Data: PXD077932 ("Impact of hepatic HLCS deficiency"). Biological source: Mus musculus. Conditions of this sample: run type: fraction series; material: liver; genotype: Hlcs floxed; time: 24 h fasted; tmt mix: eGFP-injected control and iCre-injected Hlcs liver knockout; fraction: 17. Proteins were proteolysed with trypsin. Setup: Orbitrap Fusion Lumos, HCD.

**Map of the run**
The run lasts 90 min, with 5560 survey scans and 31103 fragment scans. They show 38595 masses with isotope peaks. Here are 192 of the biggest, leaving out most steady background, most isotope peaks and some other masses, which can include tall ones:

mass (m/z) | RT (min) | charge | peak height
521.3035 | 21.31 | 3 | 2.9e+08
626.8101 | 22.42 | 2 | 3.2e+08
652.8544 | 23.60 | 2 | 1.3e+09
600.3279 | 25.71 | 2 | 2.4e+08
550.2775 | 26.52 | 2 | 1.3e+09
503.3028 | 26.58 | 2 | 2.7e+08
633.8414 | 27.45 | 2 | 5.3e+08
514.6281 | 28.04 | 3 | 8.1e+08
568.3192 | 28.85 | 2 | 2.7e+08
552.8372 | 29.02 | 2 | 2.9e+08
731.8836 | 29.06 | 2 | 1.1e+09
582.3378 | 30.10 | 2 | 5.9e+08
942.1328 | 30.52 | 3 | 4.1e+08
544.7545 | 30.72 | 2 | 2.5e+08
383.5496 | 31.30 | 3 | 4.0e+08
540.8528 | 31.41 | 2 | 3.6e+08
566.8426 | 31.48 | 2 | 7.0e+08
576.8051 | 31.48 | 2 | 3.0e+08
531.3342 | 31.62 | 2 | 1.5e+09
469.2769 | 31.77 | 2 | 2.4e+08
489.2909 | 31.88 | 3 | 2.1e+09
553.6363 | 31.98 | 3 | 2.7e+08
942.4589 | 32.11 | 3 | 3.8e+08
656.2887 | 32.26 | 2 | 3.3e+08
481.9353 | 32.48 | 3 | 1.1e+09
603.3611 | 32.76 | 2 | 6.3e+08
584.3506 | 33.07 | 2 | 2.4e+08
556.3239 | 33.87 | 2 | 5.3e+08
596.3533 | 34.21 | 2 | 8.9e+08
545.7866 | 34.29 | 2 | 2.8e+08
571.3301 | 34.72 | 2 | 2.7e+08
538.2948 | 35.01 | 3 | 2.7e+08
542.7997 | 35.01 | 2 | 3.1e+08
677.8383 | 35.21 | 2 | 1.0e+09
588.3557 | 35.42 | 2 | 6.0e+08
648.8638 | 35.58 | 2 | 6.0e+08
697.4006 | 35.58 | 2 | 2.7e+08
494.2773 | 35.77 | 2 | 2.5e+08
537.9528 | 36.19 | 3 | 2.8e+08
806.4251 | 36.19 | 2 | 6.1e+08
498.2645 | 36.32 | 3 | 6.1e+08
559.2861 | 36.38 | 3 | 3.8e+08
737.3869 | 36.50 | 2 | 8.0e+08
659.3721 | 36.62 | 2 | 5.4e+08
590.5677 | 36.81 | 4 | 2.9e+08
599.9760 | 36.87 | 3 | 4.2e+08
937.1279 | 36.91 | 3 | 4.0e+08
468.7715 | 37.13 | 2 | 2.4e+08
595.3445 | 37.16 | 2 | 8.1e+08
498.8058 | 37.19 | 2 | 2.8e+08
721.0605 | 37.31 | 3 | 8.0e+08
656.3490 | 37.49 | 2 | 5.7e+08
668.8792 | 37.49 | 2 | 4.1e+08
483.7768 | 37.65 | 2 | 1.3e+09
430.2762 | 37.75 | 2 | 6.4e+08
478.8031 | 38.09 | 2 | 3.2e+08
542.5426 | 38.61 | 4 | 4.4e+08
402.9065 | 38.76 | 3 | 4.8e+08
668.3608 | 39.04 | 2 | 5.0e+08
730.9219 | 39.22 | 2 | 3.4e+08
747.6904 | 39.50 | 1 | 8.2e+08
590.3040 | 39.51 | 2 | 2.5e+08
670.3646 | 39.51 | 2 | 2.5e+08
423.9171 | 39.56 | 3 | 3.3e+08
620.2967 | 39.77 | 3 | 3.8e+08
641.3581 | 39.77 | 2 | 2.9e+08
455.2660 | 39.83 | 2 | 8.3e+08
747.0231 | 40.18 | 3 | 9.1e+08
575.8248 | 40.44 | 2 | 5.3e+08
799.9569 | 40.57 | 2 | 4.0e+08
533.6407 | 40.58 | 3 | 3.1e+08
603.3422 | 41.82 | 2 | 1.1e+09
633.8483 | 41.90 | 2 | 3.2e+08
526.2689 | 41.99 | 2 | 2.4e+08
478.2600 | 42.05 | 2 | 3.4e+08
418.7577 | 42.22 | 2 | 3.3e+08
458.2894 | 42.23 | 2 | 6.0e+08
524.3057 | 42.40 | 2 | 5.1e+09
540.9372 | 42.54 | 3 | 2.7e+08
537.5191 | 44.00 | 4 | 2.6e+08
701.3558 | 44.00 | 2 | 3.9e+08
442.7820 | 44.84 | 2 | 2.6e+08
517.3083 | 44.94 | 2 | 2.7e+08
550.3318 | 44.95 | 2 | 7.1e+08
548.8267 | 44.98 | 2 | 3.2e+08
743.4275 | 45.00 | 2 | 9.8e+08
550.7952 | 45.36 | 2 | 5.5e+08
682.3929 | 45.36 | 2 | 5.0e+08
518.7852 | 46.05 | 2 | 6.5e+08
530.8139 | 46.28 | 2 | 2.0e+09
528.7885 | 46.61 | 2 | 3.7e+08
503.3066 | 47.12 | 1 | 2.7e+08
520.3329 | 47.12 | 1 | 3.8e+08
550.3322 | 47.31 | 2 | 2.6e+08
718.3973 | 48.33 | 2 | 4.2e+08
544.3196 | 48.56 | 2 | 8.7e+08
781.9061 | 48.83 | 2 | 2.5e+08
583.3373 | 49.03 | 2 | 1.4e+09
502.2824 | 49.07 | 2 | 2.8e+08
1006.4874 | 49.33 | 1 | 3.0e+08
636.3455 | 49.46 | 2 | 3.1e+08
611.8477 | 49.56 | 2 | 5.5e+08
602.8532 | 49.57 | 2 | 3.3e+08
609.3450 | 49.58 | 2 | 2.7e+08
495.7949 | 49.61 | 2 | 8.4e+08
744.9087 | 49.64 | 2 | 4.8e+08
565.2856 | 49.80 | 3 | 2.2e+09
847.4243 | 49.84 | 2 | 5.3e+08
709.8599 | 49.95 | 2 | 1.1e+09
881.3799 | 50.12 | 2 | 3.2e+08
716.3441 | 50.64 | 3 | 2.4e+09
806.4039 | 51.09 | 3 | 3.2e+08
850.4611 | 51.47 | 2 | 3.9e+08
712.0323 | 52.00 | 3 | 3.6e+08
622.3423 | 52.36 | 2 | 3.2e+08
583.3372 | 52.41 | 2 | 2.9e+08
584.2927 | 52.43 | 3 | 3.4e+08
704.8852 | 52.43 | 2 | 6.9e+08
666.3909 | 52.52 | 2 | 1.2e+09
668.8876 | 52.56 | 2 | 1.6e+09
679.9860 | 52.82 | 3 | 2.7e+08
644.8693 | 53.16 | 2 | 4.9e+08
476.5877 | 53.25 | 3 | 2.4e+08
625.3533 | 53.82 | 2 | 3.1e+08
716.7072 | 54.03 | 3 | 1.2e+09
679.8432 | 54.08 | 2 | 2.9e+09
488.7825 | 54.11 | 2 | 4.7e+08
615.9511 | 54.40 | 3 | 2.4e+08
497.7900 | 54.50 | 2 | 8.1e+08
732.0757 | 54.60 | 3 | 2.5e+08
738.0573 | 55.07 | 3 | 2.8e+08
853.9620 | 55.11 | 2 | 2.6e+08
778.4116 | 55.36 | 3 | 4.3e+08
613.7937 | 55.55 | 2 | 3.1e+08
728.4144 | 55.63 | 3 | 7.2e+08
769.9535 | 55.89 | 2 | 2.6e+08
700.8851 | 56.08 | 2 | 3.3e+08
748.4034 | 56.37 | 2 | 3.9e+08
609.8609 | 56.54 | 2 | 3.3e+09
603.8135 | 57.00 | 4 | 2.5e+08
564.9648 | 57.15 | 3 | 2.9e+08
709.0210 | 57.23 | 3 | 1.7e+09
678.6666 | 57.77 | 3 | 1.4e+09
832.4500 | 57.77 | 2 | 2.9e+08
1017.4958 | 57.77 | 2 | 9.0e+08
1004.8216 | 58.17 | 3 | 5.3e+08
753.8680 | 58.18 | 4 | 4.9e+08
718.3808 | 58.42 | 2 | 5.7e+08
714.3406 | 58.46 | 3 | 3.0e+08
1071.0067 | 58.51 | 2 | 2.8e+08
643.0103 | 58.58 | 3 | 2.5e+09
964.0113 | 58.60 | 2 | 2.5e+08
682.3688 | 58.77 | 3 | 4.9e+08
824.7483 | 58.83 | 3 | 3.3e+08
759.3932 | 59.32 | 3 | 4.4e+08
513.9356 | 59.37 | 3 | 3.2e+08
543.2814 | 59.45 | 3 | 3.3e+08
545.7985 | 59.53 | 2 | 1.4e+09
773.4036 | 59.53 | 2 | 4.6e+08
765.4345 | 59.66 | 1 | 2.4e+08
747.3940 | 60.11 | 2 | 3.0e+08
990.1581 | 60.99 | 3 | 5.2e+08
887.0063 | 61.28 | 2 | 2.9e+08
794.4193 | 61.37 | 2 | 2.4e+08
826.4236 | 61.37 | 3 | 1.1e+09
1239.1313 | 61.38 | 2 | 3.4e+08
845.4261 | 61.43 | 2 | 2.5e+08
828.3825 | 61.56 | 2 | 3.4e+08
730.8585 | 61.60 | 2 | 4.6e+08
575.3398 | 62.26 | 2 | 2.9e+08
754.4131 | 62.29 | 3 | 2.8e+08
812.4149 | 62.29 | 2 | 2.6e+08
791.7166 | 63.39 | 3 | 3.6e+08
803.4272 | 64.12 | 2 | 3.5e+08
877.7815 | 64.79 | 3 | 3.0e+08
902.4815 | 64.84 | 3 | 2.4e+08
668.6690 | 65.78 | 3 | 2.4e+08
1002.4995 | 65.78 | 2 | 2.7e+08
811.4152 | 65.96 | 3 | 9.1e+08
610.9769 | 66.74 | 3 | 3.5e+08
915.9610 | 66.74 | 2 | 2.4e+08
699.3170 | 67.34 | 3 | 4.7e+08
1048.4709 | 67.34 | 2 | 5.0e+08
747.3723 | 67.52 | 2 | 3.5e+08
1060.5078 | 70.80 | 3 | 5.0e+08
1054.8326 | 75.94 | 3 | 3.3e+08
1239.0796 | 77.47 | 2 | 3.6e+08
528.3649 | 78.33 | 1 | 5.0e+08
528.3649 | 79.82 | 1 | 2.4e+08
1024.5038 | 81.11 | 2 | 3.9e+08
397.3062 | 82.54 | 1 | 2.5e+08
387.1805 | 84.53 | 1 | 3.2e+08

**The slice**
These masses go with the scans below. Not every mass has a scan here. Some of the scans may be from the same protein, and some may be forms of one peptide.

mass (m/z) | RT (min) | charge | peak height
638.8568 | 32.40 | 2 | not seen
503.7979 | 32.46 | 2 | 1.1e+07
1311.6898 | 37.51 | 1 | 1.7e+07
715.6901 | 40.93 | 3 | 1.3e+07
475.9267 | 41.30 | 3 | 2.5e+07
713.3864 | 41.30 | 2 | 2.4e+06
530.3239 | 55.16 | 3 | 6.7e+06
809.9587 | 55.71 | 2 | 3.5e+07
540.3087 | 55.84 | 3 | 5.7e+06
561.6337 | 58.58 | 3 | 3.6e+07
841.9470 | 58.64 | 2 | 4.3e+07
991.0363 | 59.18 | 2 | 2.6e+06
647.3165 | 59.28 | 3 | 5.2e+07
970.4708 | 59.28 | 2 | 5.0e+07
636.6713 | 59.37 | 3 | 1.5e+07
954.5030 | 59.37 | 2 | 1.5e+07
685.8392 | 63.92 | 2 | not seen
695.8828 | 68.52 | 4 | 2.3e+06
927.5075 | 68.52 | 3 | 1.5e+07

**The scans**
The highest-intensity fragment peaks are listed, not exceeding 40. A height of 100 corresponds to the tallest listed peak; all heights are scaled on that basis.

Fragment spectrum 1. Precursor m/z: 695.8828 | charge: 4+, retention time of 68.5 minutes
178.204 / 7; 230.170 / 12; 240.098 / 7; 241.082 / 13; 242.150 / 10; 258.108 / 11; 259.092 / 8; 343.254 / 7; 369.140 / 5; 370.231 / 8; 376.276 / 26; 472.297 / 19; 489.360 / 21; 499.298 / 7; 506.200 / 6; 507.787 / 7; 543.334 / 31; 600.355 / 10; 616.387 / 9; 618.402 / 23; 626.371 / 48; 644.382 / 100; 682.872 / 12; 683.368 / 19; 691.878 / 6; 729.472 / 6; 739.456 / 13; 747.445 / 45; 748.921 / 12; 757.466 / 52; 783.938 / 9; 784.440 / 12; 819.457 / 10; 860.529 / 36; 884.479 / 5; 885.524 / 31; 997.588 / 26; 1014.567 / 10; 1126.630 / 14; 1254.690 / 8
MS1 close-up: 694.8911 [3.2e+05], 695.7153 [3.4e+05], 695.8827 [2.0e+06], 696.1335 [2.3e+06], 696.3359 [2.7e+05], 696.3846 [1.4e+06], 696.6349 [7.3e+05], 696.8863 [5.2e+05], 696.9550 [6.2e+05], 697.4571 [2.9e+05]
Fragment ions:
376.276	y1
489.360	y2
618.402	y3
747.445	y4
860.529	y5
997.588	y6
499.298	y6(2+)
1126.630	y7
1254.690	y8
691.878	y9(2+)
783.938	y11(2+)
819.457	y12(2+)
343.254	b1
472.297	b2
543.334	b3
644.382	b4
757.466	b5
885.524	b6
1014.567	b7
682.872	y9-H2O(2+)
683.368	y9-NH3(2+)
626.371	b4-H2O
739.456	b5-H2O
616.387	a4
729.472	a5
240.098	internal QE-H2O
241.082	internal EE-H2O
242.150	internal LQ
258.108	internal QE
259.092	internal EE
230.170	whole tag
784.440	y11(2+) iso1
Proposed sequence: [TMT6plex]-LEATLQEEAAIQQEHLEELK[TMT6plex] [very strong, 99%]
Protein: Mitochondrial proton/calcium exchanger protein (Letm1, Q9Z2I0)

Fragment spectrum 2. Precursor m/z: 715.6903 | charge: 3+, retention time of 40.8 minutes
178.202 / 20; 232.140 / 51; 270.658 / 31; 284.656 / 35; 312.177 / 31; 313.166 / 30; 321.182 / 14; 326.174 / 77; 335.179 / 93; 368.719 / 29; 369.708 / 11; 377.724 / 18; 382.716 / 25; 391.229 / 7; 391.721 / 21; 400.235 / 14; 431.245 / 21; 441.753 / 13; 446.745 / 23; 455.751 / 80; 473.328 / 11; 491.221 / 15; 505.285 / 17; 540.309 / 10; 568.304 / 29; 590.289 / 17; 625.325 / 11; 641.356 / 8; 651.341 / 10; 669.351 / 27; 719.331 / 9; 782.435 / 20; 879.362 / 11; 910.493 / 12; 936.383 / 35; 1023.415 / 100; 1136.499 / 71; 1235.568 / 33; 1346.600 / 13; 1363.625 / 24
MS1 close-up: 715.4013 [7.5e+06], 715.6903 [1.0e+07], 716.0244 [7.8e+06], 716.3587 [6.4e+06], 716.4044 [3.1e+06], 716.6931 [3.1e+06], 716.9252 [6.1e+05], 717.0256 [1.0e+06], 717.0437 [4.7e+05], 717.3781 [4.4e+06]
Fragment ions:
232.140	y2
491.221	y5
590.289	y6
719.331	y7
879.362	y8
936.383	y9
1023.415	y10
1136.499	y11
1235.568	y12
1363.625	y13
431.245	b3
568.304	b4
284.656	b4(2+)
669.351	b5
335.179	b5(2+)
782.435	b6
391.721	b6(2+)
910.493	b7
455.751	b7(2+)
505.285	b8(2+)
1346.600	y13-NH3
651.341	b5-H2O
326.174	b5-H2O(2+)
382.716	b6-H2O(2+)
446.745	b7-H2O(2+)
540.309	a4
641.356	a5
Proposed sequence: [TMT6plex]-GGSHTIQVISGC[Carbamidomethyl]EVGSDGR [very strong, 99%]
Protein: H-2 class I histocompatibility antigen, K-B alpha chain (H2-K1, P01901)

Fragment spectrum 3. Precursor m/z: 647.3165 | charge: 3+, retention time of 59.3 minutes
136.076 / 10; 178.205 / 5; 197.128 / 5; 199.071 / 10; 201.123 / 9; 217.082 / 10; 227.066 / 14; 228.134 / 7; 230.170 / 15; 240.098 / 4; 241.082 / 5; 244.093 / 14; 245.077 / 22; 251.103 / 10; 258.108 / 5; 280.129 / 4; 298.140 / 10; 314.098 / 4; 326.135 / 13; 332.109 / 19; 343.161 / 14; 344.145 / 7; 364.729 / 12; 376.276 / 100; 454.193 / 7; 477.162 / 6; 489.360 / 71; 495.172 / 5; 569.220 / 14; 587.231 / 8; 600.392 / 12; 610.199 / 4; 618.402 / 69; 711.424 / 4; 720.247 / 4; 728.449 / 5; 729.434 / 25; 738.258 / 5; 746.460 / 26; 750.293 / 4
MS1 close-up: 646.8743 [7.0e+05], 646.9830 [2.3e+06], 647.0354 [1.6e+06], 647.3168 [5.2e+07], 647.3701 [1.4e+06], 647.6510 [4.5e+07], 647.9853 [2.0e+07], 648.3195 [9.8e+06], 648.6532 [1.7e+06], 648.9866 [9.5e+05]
Fragment ions:
376.276	y1
489.360	y2
618.402	y3
746.460	y4
245.077	b2
344.145	b3
587.231	b5
750.293	b6
600.392	y3-H2O
728.449	y4-H2O
729.434	y4-NH3
364.729	y4-H2O(2+)
227.066	b2-H2O
326.135	b3-H2O
454.193	b4-H2O
569.220	b5-H2O
217.082	a2
228.134	internal VQ
240.098	internal QE-H2O
244.093	internal QD
251.103	internal YS
258.108	internal QE
314.098	internal SED-H2O
332.109	internal SED
343.161	internal DVQ
495.172	internal DYSE
136.076	imm. Y
230.170	whole tag
Proposed sequence: EDVQDYSEDLQEIK[TMT6plex] [very strong, 99%]
Protein: Mitochondrial proton/calcium exchanger protein (Letm1, Q9Z2I0)

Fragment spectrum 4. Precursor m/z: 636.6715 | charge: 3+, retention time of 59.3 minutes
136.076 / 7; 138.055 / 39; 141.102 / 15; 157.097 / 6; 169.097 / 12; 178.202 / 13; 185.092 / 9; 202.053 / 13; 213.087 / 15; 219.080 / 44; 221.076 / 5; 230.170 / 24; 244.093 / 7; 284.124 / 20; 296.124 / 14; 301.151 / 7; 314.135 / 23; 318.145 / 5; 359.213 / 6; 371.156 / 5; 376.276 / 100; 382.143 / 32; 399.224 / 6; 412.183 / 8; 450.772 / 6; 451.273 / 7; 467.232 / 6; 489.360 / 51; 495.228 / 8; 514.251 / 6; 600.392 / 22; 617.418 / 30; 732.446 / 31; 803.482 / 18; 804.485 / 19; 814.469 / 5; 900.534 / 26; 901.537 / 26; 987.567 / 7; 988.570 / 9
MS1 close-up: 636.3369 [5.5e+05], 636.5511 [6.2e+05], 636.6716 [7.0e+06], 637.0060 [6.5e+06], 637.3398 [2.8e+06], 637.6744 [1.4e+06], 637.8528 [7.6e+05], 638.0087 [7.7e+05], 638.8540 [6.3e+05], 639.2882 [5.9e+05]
Fragment ions:
376.276	y1
489.360	y2
617.418	y3
732.446	y4
803.482	y5
900.534	y6
450.772	y6(2+)
987.567	y7
219.080	b2
382.143	b3
495.228	b4
600.392	y3-NH3
318.145	b3-CH4SO
467.232	a4
141.102	internal PA-CO
157.097	internal SP-CO
169.097	internal PA
185.092	internal SP
213.087	internal PD
244.093	internal DQ
284.124	internal PAD
296.124	internal PDT-H2O
314.135	internal PDT
371.156	internal SPAD
399.224	internal TLSP
412.183	internal PADQ
514.251	internal PDTLS
136.076	imm. Y
230.170	whole tag
804.485	y5 iso1
901.537	y6 iso1
Proposed sequence: AM[Oxidation]YLPDTLSPADQLK[TMT6plex] [very strong, 99%]
Protein: Mitochondrial proton/calcium exchanger protein (Letm1, Q9Z2I0)

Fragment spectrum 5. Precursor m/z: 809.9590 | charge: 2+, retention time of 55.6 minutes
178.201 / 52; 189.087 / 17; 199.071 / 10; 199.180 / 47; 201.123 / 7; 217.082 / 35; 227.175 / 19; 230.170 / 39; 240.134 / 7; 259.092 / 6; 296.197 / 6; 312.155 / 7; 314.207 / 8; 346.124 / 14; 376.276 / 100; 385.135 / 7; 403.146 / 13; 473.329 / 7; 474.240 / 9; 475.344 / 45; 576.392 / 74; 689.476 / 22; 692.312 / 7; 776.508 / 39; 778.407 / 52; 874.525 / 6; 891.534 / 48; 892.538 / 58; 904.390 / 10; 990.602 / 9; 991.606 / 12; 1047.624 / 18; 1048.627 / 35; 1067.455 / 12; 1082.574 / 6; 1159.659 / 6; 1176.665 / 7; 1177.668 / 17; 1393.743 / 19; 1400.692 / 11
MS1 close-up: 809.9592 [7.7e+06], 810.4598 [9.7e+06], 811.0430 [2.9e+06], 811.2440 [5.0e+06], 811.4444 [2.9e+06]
Fragment ions:
376.276	y1
475.344	y2
576.392	y3
689.476	y4
776.508	y5
891.534	y6
990.602	y7
1047.624	y8
1176.665	y9
227.175	b2
314.207	b3
296.197	b3-H2O
199.180	a2
189.087	internal SE-CO
199.071	internal SE-H2O
201.123	internal IS
217.082	internal SE
259.092	internal EE
346.124	internal SEE
403.146	internal SEEG
230.170	whole tag
Proposed sequence: LISEEGVDSLTVK[TMT6plex] [very strong, 99%]
Protein: Mitochondrial proton/calcium exchanger protein (Letm1, Q9Z2I0)

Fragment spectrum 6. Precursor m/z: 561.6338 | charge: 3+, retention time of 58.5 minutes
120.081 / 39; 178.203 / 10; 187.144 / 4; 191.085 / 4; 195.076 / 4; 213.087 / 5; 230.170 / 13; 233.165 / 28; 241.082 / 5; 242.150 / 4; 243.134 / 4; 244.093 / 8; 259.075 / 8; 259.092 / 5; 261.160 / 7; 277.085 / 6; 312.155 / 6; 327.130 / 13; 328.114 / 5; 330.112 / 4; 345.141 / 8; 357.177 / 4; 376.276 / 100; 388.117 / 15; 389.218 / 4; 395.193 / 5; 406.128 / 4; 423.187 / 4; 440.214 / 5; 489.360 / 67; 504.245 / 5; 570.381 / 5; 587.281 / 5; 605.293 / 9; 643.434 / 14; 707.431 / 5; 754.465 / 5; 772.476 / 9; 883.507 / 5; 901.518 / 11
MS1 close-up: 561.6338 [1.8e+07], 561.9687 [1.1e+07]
Fragment ions:
376.276	y1
489.360	y2
707.431	y4
261.160	b2
389.218	b3
504.245	b4
605.293	b5
643.434	y4-CH4SO
772.476	y5-CH4SO
901.518	y6-CH4SO
587.281	b5-H2O
233.165	a2
241.082	internal EE-H2O
242.150	internal LQ
243.134	internal IE
244.093	internal QD
259.075	internal EM[Oxidation]-H2O
259.092	internal EE
277.085	internal EM[Oxidation]
327.130	internal QDT-H2O
345.141	internal QDT
357.177	internal LQD
388.117	internal EEM[Oxidation]-H2O
406.128	internal EEM[Oxidation]
120.081	imm. F
230.170	whole tag
Proposed sequence: FLQDTIEEM[Oxidation]ALK[TMT6plex] [very strong, 99%]
Protein: Mitochondrial proton/calcium exchanger protein (Letm1, Q9Z2I0)

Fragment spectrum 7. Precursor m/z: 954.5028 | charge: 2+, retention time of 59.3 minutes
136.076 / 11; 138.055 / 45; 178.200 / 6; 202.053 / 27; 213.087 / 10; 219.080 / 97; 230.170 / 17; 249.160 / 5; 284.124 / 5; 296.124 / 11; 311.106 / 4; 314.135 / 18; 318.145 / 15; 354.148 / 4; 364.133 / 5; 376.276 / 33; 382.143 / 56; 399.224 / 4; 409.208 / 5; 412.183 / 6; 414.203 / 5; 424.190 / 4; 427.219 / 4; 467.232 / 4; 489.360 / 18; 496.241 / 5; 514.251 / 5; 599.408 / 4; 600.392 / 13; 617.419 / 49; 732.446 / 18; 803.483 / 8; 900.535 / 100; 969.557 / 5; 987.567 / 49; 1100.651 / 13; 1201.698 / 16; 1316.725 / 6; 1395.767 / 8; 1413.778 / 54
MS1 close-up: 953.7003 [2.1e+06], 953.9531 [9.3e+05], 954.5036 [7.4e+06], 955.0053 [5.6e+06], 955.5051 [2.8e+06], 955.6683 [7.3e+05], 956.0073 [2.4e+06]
The same neutral mass as scan 4, at another charge and at about the same time. Shared peaks include scan 4's b3, y1, y2, y3, y4, y5, y6 and y7.
Fragment ions:
376.276	y1
489.360	y2
617.419	y3
732.446	y4
803.483	y5
900.535	y6
987.567	y7
1100.651	y8
1201.698	y9
1316.725	y10
1413.778	y11
219.080	b2
382.143	b3
599.408	y3-H2O
600.392	y3-NH3
969.557	y7-H2O
1395.767	y11-H2O
318.145	b3-CH4SO
364.133	b3-H2O
354.148	a3
213.087	internal PD
284.124	internal PAD
296.124	internal PDT-H2O
311.106	internal M[Oxidation]Y
314.135	internal PDT
399.224	internal TLSP
412.183	internal PADQ
424.190	internal M[Oxidation]YL
427.219	internal LPDT
514.251	internal PDTLS
136.076	imm. Y
230.170	whole tag
Proposed sequence: AM[Oxidation]YLPDTLSPADQLK[TMT6plex] [very strong, 99%]
Protein: Mitochondrial proton/calcium exchanger protein (Letm1, Q9Z2I0)

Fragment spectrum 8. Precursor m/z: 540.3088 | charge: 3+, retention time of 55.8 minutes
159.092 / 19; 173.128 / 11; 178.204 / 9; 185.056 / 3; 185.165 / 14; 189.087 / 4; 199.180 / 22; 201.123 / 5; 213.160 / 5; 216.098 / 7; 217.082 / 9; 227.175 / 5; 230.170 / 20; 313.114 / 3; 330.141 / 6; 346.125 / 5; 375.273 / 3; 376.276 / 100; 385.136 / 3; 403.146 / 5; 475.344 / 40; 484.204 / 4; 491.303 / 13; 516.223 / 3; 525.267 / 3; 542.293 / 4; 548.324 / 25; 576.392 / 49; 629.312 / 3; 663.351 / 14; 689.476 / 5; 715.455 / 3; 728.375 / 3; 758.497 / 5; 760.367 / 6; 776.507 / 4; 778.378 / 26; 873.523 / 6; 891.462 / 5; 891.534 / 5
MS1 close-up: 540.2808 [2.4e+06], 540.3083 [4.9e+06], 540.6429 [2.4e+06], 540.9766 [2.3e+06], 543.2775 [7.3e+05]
Same neutral mass as scan 5, in a different charge state and at about the same time. Shared peaks include scan 5's b2, y1, y2, y3, y4, y5 and y6.
Fragment ions:
376.276	y1
475.344	y2
576.392	y3
689.476	y4
776.507	y5
891.534	y6
227.175	b2
629.312	b6
728.375	b7
758.497	y5-H2O
873.523	y6-H2O
199.180	a2
173.128	internal IS-CO
189.087	internal SE-CO
201.123	internal IS
217.082	internal SE
346.125	internal SEE
403.146	internal SEEG
230.170	whole tag
Proposed sequence: LISEEGVDSLTVK[TMT6plex] [very strong, 99%]
Protein: Mitochondrial proton/calcium exchanger protein (Letm1, Q9Z2I0)

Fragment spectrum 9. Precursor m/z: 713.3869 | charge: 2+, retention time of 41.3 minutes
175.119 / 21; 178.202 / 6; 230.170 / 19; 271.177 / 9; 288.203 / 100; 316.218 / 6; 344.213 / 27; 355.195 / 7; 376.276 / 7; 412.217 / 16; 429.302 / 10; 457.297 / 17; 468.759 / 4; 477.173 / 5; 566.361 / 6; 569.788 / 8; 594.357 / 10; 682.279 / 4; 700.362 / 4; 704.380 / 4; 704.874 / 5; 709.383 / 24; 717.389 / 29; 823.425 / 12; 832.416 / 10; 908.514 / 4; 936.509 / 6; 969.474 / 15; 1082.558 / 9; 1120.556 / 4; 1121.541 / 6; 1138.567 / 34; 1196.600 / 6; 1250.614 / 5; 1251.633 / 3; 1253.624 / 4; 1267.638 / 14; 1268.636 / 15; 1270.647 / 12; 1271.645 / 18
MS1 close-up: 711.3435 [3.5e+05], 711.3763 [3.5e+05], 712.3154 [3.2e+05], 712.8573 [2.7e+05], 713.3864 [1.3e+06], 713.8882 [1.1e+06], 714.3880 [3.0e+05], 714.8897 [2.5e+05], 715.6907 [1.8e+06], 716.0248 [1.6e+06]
Fragment ions:
175.119	y1
288.203	y2
717.389	y6
832.416	y7
969.474	y8
1082.558	y9
344.213	b1
457.297	b2
594.357	b3
709.383	b4
823.425	b5
412.217	b5(2+)
936.509	b6
468.759	b6(2+)
1138.567	b8
569.788	b8(2+)
271.177	y2-NH3
700.362	y6-NH3
1120.556	b8-H2O
1121.541	b8-NH3
316.218	a1
429.302	a2
566.361	a3
908.514	a6
704.380	precursor-H2O(2+)
704.874	precursor-NH3(2+)
230.170	whole tag
Proposed sequence: [TMT6plex]-NLHDNLSDLR [very strong, 99%]
Protein: 5-oxoprolinase (Oplah, Q8K010)

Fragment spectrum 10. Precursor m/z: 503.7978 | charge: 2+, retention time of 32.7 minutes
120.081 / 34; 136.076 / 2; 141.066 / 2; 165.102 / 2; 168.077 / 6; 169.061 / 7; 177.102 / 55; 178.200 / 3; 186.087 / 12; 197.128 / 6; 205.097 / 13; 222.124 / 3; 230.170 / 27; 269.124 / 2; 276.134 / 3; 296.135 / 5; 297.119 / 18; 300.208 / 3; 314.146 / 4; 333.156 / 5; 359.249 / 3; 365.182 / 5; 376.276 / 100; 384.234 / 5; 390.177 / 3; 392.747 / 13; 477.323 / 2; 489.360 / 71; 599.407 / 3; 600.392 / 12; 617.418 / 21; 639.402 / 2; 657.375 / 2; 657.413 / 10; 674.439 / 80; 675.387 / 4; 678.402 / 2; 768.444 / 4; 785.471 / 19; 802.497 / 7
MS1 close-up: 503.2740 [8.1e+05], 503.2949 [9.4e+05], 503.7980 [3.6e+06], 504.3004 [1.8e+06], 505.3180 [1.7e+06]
Fragment ions:
376.276	y1
489.360	y2
617.418	y3
674.439	y4
802.497	y5
205.097	b2
333.156	b3
390.177	b4
359.249	y1-NH3
599.407	y3-H2O
600.392	y3-NH3
657.413	y4-NH3
785.471	y5-NH3
177.102	a2
186.087	internal QG
276.134	internal FQ
314.146	internal QGQ
120.081	imm. F
230.170	whole tag
Proposed sequence: GFQGQLK[TMT6plex] [very strong, 99%]
Protein: 5-oxoprolinase (Oplah, Q8K010)

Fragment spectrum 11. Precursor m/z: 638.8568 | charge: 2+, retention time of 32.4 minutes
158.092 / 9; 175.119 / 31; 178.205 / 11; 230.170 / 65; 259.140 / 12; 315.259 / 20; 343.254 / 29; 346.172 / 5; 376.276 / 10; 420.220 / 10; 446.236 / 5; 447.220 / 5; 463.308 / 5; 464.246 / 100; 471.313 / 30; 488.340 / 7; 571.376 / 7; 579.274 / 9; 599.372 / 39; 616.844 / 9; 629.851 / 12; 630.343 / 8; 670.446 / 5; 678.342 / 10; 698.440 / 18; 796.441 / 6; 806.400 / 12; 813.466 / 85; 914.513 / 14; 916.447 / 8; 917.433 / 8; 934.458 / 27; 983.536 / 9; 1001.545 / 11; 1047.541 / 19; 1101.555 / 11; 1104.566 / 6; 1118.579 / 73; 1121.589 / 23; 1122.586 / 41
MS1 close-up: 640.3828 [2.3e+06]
Fragment ions:
175.119	y1
464.246	y4
579.274	y5
678.342	y6
806.400	y7
934.458	y8
343.254	b1
471.313	b2
599.372	b3
698.440	b4
813.466	b5
914.513	b6
1001.545	b7
158.092	y1-NH3
259.140	y2-NH3
346.172	y3-NH3
446.236	y4-H2O
447.220	y4-NH3
916.447	y8-H2O
917.433	y8-NH3
796.441	b5-NH3
983.536	b7-H2O
315.259	a1
571.376	a3
670.446	a4
629.851	precursor-H2O(2+)
630.343	precursor-NH3(2+)
230.170	whole tag
Proposed sequence: [TMT6plex]-LQQVDTSTR [very strong, 99%]
Protein: Keratin, type II cytoskeletal 1 (KRT1, P04264, Homo sapiens) (or a close relative), a common contaminant

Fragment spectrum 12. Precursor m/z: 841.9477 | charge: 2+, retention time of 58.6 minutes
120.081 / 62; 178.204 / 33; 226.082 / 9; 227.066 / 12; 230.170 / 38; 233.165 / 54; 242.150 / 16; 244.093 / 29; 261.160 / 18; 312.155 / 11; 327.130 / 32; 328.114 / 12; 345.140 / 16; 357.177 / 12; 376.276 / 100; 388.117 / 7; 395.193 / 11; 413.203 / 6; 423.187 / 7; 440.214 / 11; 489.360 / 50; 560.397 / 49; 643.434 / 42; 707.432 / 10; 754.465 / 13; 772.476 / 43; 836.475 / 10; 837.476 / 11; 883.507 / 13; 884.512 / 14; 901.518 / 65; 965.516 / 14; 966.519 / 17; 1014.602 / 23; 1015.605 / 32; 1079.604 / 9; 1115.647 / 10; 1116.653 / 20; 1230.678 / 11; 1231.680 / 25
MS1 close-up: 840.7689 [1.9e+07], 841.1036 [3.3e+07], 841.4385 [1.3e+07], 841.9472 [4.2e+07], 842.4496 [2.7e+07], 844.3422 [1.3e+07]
Same neutral mass as scan 6, at another charge and at about the same time. Recurring here: scan 6's b2, y1, y2 and y4.
Fragment ions:
376.276	y1
489.360	y2
560.397	y3
707.432	y4
836.475	y5
965.516	y6
261.160	b2
643.434	y4-CH4SO
772.476	y5-CH4SO
901.518	y6-CH4SO
1014.602	y7-CH4SO
1115.647	y8-CH4SO
1230.678	y9-CH4SO
233.165	a2
327.130	internal QDT-H2O
345.140	internal QDT
357.177	internal LQD
120.081	imm. F
230.170	whole tag
837.476	y5 iso1
Proposed sequence: FLQDTIEEM[Oxidation]ALK[TMT6plex] [very strong, 99%]
Protein: Mitochondrial proton/calcium exchanger protein (Letm1, Q9Z2I0)

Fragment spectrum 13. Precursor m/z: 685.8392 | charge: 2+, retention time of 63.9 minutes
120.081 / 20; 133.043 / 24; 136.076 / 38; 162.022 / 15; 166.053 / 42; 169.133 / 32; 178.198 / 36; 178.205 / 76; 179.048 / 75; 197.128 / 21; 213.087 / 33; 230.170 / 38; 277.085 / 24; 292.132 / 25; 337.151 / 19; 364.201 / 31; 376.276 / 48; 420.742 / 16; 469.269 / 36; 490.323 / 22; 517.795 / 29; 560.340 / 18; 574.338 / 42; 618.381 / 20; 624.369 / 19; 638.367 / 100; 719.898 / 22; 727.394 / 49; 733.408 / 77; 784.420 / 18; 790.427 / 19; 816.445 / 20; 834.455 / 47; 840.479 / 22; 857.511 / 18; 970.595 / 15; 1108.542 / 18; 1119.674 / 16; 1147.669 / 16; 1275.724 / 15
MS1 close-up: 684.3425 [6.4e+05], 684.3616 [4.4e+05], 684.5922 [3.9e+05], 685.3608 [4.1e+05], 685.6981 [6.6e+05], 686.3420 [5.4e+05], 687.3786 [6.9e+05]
Fragment ions:
166.053	y1
490.323	b2
618.381	b3
733.408	b4
834.455	b5
277.085	y2-H2O
816.445	b5-H2O
120.081	imm. F
230.170	whole tag
Proposed sequence: [TMT6plex]-FLQDTIEEM[Oxidation] [very strong, 99%]
Protein: Mitochondrial proton/calcium exchanger protein (Letm1, Q9Z2I0)

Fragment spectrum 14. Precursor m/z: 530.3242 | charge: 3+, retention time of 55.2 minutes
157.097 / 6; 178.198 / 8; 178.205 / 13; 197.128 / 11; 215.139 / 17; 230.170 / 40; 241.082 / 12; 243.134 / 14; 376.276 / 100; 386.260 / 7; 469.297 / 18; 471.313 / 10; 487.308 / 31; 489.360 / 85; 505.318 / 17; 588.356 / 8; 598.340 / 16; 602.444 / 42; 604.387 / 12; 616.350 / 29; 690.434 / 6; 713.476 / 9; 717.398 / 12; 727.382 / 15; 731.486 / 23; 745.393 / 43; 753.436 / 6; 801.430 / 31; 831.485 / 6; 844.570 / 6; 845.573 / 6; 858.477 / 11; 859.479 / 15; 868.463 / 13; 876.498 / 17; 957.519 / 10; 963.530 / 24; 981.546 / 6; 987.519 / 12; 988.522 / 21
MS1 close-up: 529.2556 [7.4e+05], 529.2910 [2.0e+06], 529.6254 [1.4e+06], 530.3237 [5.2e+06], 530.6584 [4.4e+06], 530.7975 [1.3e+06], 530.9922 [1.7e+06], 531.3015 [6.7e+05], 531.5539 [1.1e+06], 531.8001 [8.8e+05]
Fragment ions:
376.276	y1
489.360	y2
602.444	y3
731.486	y4
844.570	y5
487.308	b2
616.350	b3
745.393	b4
858.477	b5
987.519	b6
713.476	y4-H2O
469.297	b2-H2O
598.340	b3-H2O
727.382	b4-H2O
588.356	a3
717.398	a4
215.139	internal EL-CO
243.134	internal EL
230.170	whole tag
845.573	y5 iso1
Proposed sequence: EK[TMT6plex]EELELLK[TMT6plex] [very strong, 99%]
Protein: Mitochondrial proton/calcium exchanger protein (Letm1, Q9Z2I0)

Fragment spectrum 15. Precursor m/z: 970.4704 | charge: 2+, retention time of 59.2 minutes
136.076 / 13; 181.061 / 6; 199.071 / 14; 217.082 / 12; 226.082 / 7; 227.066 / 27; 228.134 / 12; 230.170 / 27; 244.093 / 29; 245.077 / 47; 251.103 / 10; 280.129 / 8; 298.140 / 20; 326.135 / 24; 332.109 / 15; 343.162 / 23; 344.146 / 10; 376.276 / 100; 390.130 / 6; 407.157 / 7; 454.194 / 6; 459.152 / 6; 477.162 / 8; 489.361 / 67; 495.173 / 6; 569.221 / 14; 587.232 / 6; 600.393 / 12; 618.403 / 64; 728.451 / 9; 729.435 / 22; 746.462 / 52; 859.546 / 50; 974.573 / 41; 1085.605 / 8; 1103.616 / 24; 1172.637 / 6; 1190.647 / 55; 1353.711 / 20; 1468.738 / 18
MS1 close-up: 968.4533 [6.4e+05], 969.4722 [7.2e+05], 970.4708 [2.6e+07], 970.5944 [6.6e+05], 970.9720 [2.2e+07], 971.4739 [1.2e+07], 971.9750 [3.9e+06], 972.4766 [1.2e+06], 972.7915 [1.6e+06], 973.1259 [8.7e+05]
The same neutral mass as scan 3, at another charge and at about the same time. The peaks in common include scan 3's b2, b3, b5, y1, y2, y3 and y4.
Fragment ions:
376.276	y1
489.361	y2
618.403	y3
746.462	y4
859.546	y5
974.573	y6
1103.616	y7
1190.647	y8
1353.711	y9
1468.738	y10
245.077	b2
344.146	b3
587.232	b5
600.393	y3-H2O
728.451	y4-H2O
729.435	y4-NH3
1085.605	y7-H2O
1172.637	y8-H2O
227.066	b2-H2O
326.135	b3-H2O
454.194	b4-H2O
569.221	b5-H2O
217.082	a2
228.134	internal VQ
244.093	internal QD
251.103	internal YS
332.109	internal SED
343.162	internal DVQ
407.157	internal QDY
495.173	internal DYSE
136.076	imm. Y
230.170	whole tag
Proposed sequence: EDVQDYSEDLQEIK[TMT6plex] [very strong, 99%]
Protein: Mitochondrial proton/calcium exchanger protein (Letm1, Q9Z2I0)

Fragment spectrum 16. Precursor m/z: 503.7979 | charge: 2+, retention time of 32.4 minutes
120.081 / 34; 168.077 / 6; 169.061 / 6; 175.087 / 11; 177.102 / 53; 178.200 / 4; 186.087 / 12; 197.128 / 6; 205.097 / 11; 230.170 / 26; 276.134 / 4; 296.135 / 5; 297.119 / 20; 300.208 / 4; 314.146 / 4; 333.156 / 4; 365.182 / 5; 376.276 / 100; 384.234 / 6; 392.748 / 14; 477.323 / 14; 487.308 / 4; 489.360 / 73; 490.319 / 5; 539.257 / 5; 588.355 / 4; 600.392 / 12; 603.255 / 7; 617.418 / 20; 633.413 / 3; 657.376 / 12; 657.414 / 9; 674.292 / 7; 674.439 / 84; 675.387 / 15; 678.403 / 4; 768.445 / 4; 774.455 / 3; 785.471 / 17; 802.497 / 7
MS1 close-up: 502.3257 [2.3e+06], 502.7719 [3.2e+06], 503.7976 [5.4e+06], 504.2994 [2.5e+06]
Same precursor as scan 10 and at about the same time. The peaks in common include scan 10's b2, b3, y1, y2, y3, y4 and y5.
Fragment ions:
376.276	y1
489.360	y2
617.418	y3
674.439	y4
802.497	y5
205.097	b2
333.156	b3
600.392	y3-NH3
657.414	y4-NH3
785.471	y5-NH3
177.102	a2
186.087	internal QG
276.134	internal FQ
314.146	internal QGQ
120.081	imm. F
230.170	whole tag
Proposed sequence: GFQGQLK[TMT6plex] [very strong, 98%]
Protein: 5-oxoprolinase (Oplah, Q8K010)

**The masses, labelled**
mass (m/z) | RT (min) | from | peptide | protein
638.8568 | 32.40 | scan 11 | [TMT6plex]-LQQVDTSTR | KRT1 of Homo sapiens (or a close relative), a contaminant
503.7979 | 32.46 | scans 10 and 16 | GFQGQLK[TMT6plex] | Oplah
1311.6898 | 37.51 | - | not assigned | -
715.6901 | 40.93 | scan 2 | [TMT6plex]-GGSHTIQVISGC[Carbamidomethyl]EVGSDGR | H2-K1
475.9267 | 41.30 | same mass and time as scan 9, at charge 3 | [TMT6plex]-NLHDNLSDLR | Oplah
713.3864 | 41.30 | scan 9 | [TMT6plex]-NLHDNLSDLR | Oplah
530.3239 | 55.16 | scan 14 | EK[TMT6plex]EELELLK[TMT6plex] | Letm1
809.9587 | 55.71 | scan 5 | LISEEGVDSLTVK[TMT6plex] | Letm1
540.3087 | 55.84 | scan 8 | LISEEGVDSLTVK[TMT6plex] | Letm1
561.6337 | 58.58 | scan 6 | FLQDTIEEM[Oxidation]ALK[TMT6plex] | Letm1
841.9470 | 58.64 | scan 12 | FLQDTIEEM[Oxidation]ALK[TMT6plex] | Letm1
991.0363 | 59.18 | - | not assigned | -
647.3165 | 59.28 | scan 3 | EDVQDYSEDLQEIK[TMT6plex] | Letm1
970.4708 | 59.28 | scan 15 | EDVQDYSEDLQEIK[TMT6plex] | Letm1
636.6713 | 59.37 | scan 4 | AM[Oxidation]YLPDTLSPADQLK[TMT6plex] | Letm1
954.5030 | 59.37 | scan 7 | AM[Oxidation]YLPDTLSPADQLK[TMT6plex] | Letm1
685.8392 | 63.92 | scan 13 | [TMT6plex]-FLQDTIEEM[Oxidation] | Letm1
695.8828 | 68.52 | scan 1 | [TMT6plex]-LEATLQEEAAIQQEHLEELK[TMT6plex] | Letm1
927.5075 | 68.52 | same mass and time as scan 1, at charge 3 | [TMT6plex]-LEATLQEEAAIQQEHLEELK[TMT6plex] | Letm1

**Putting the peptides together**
- Scans 1, 3, 4, 5, 6, 7, 8, 12, 13, 14 and 15: 7 peptides of Mitochondrial proton/calcium exchanger protein (Letm1, Q9Z2I0). These scans cover residues 262-273, 360-372, 419-433, 465-484 and 564-586 of its 738 residues.
- Scans 9, 10 and 16: 2 peptides of 5-oxoprolinase (Oplah, Q8K010). These scans cover residues 255-261 and 915-924 of its 1288 residues.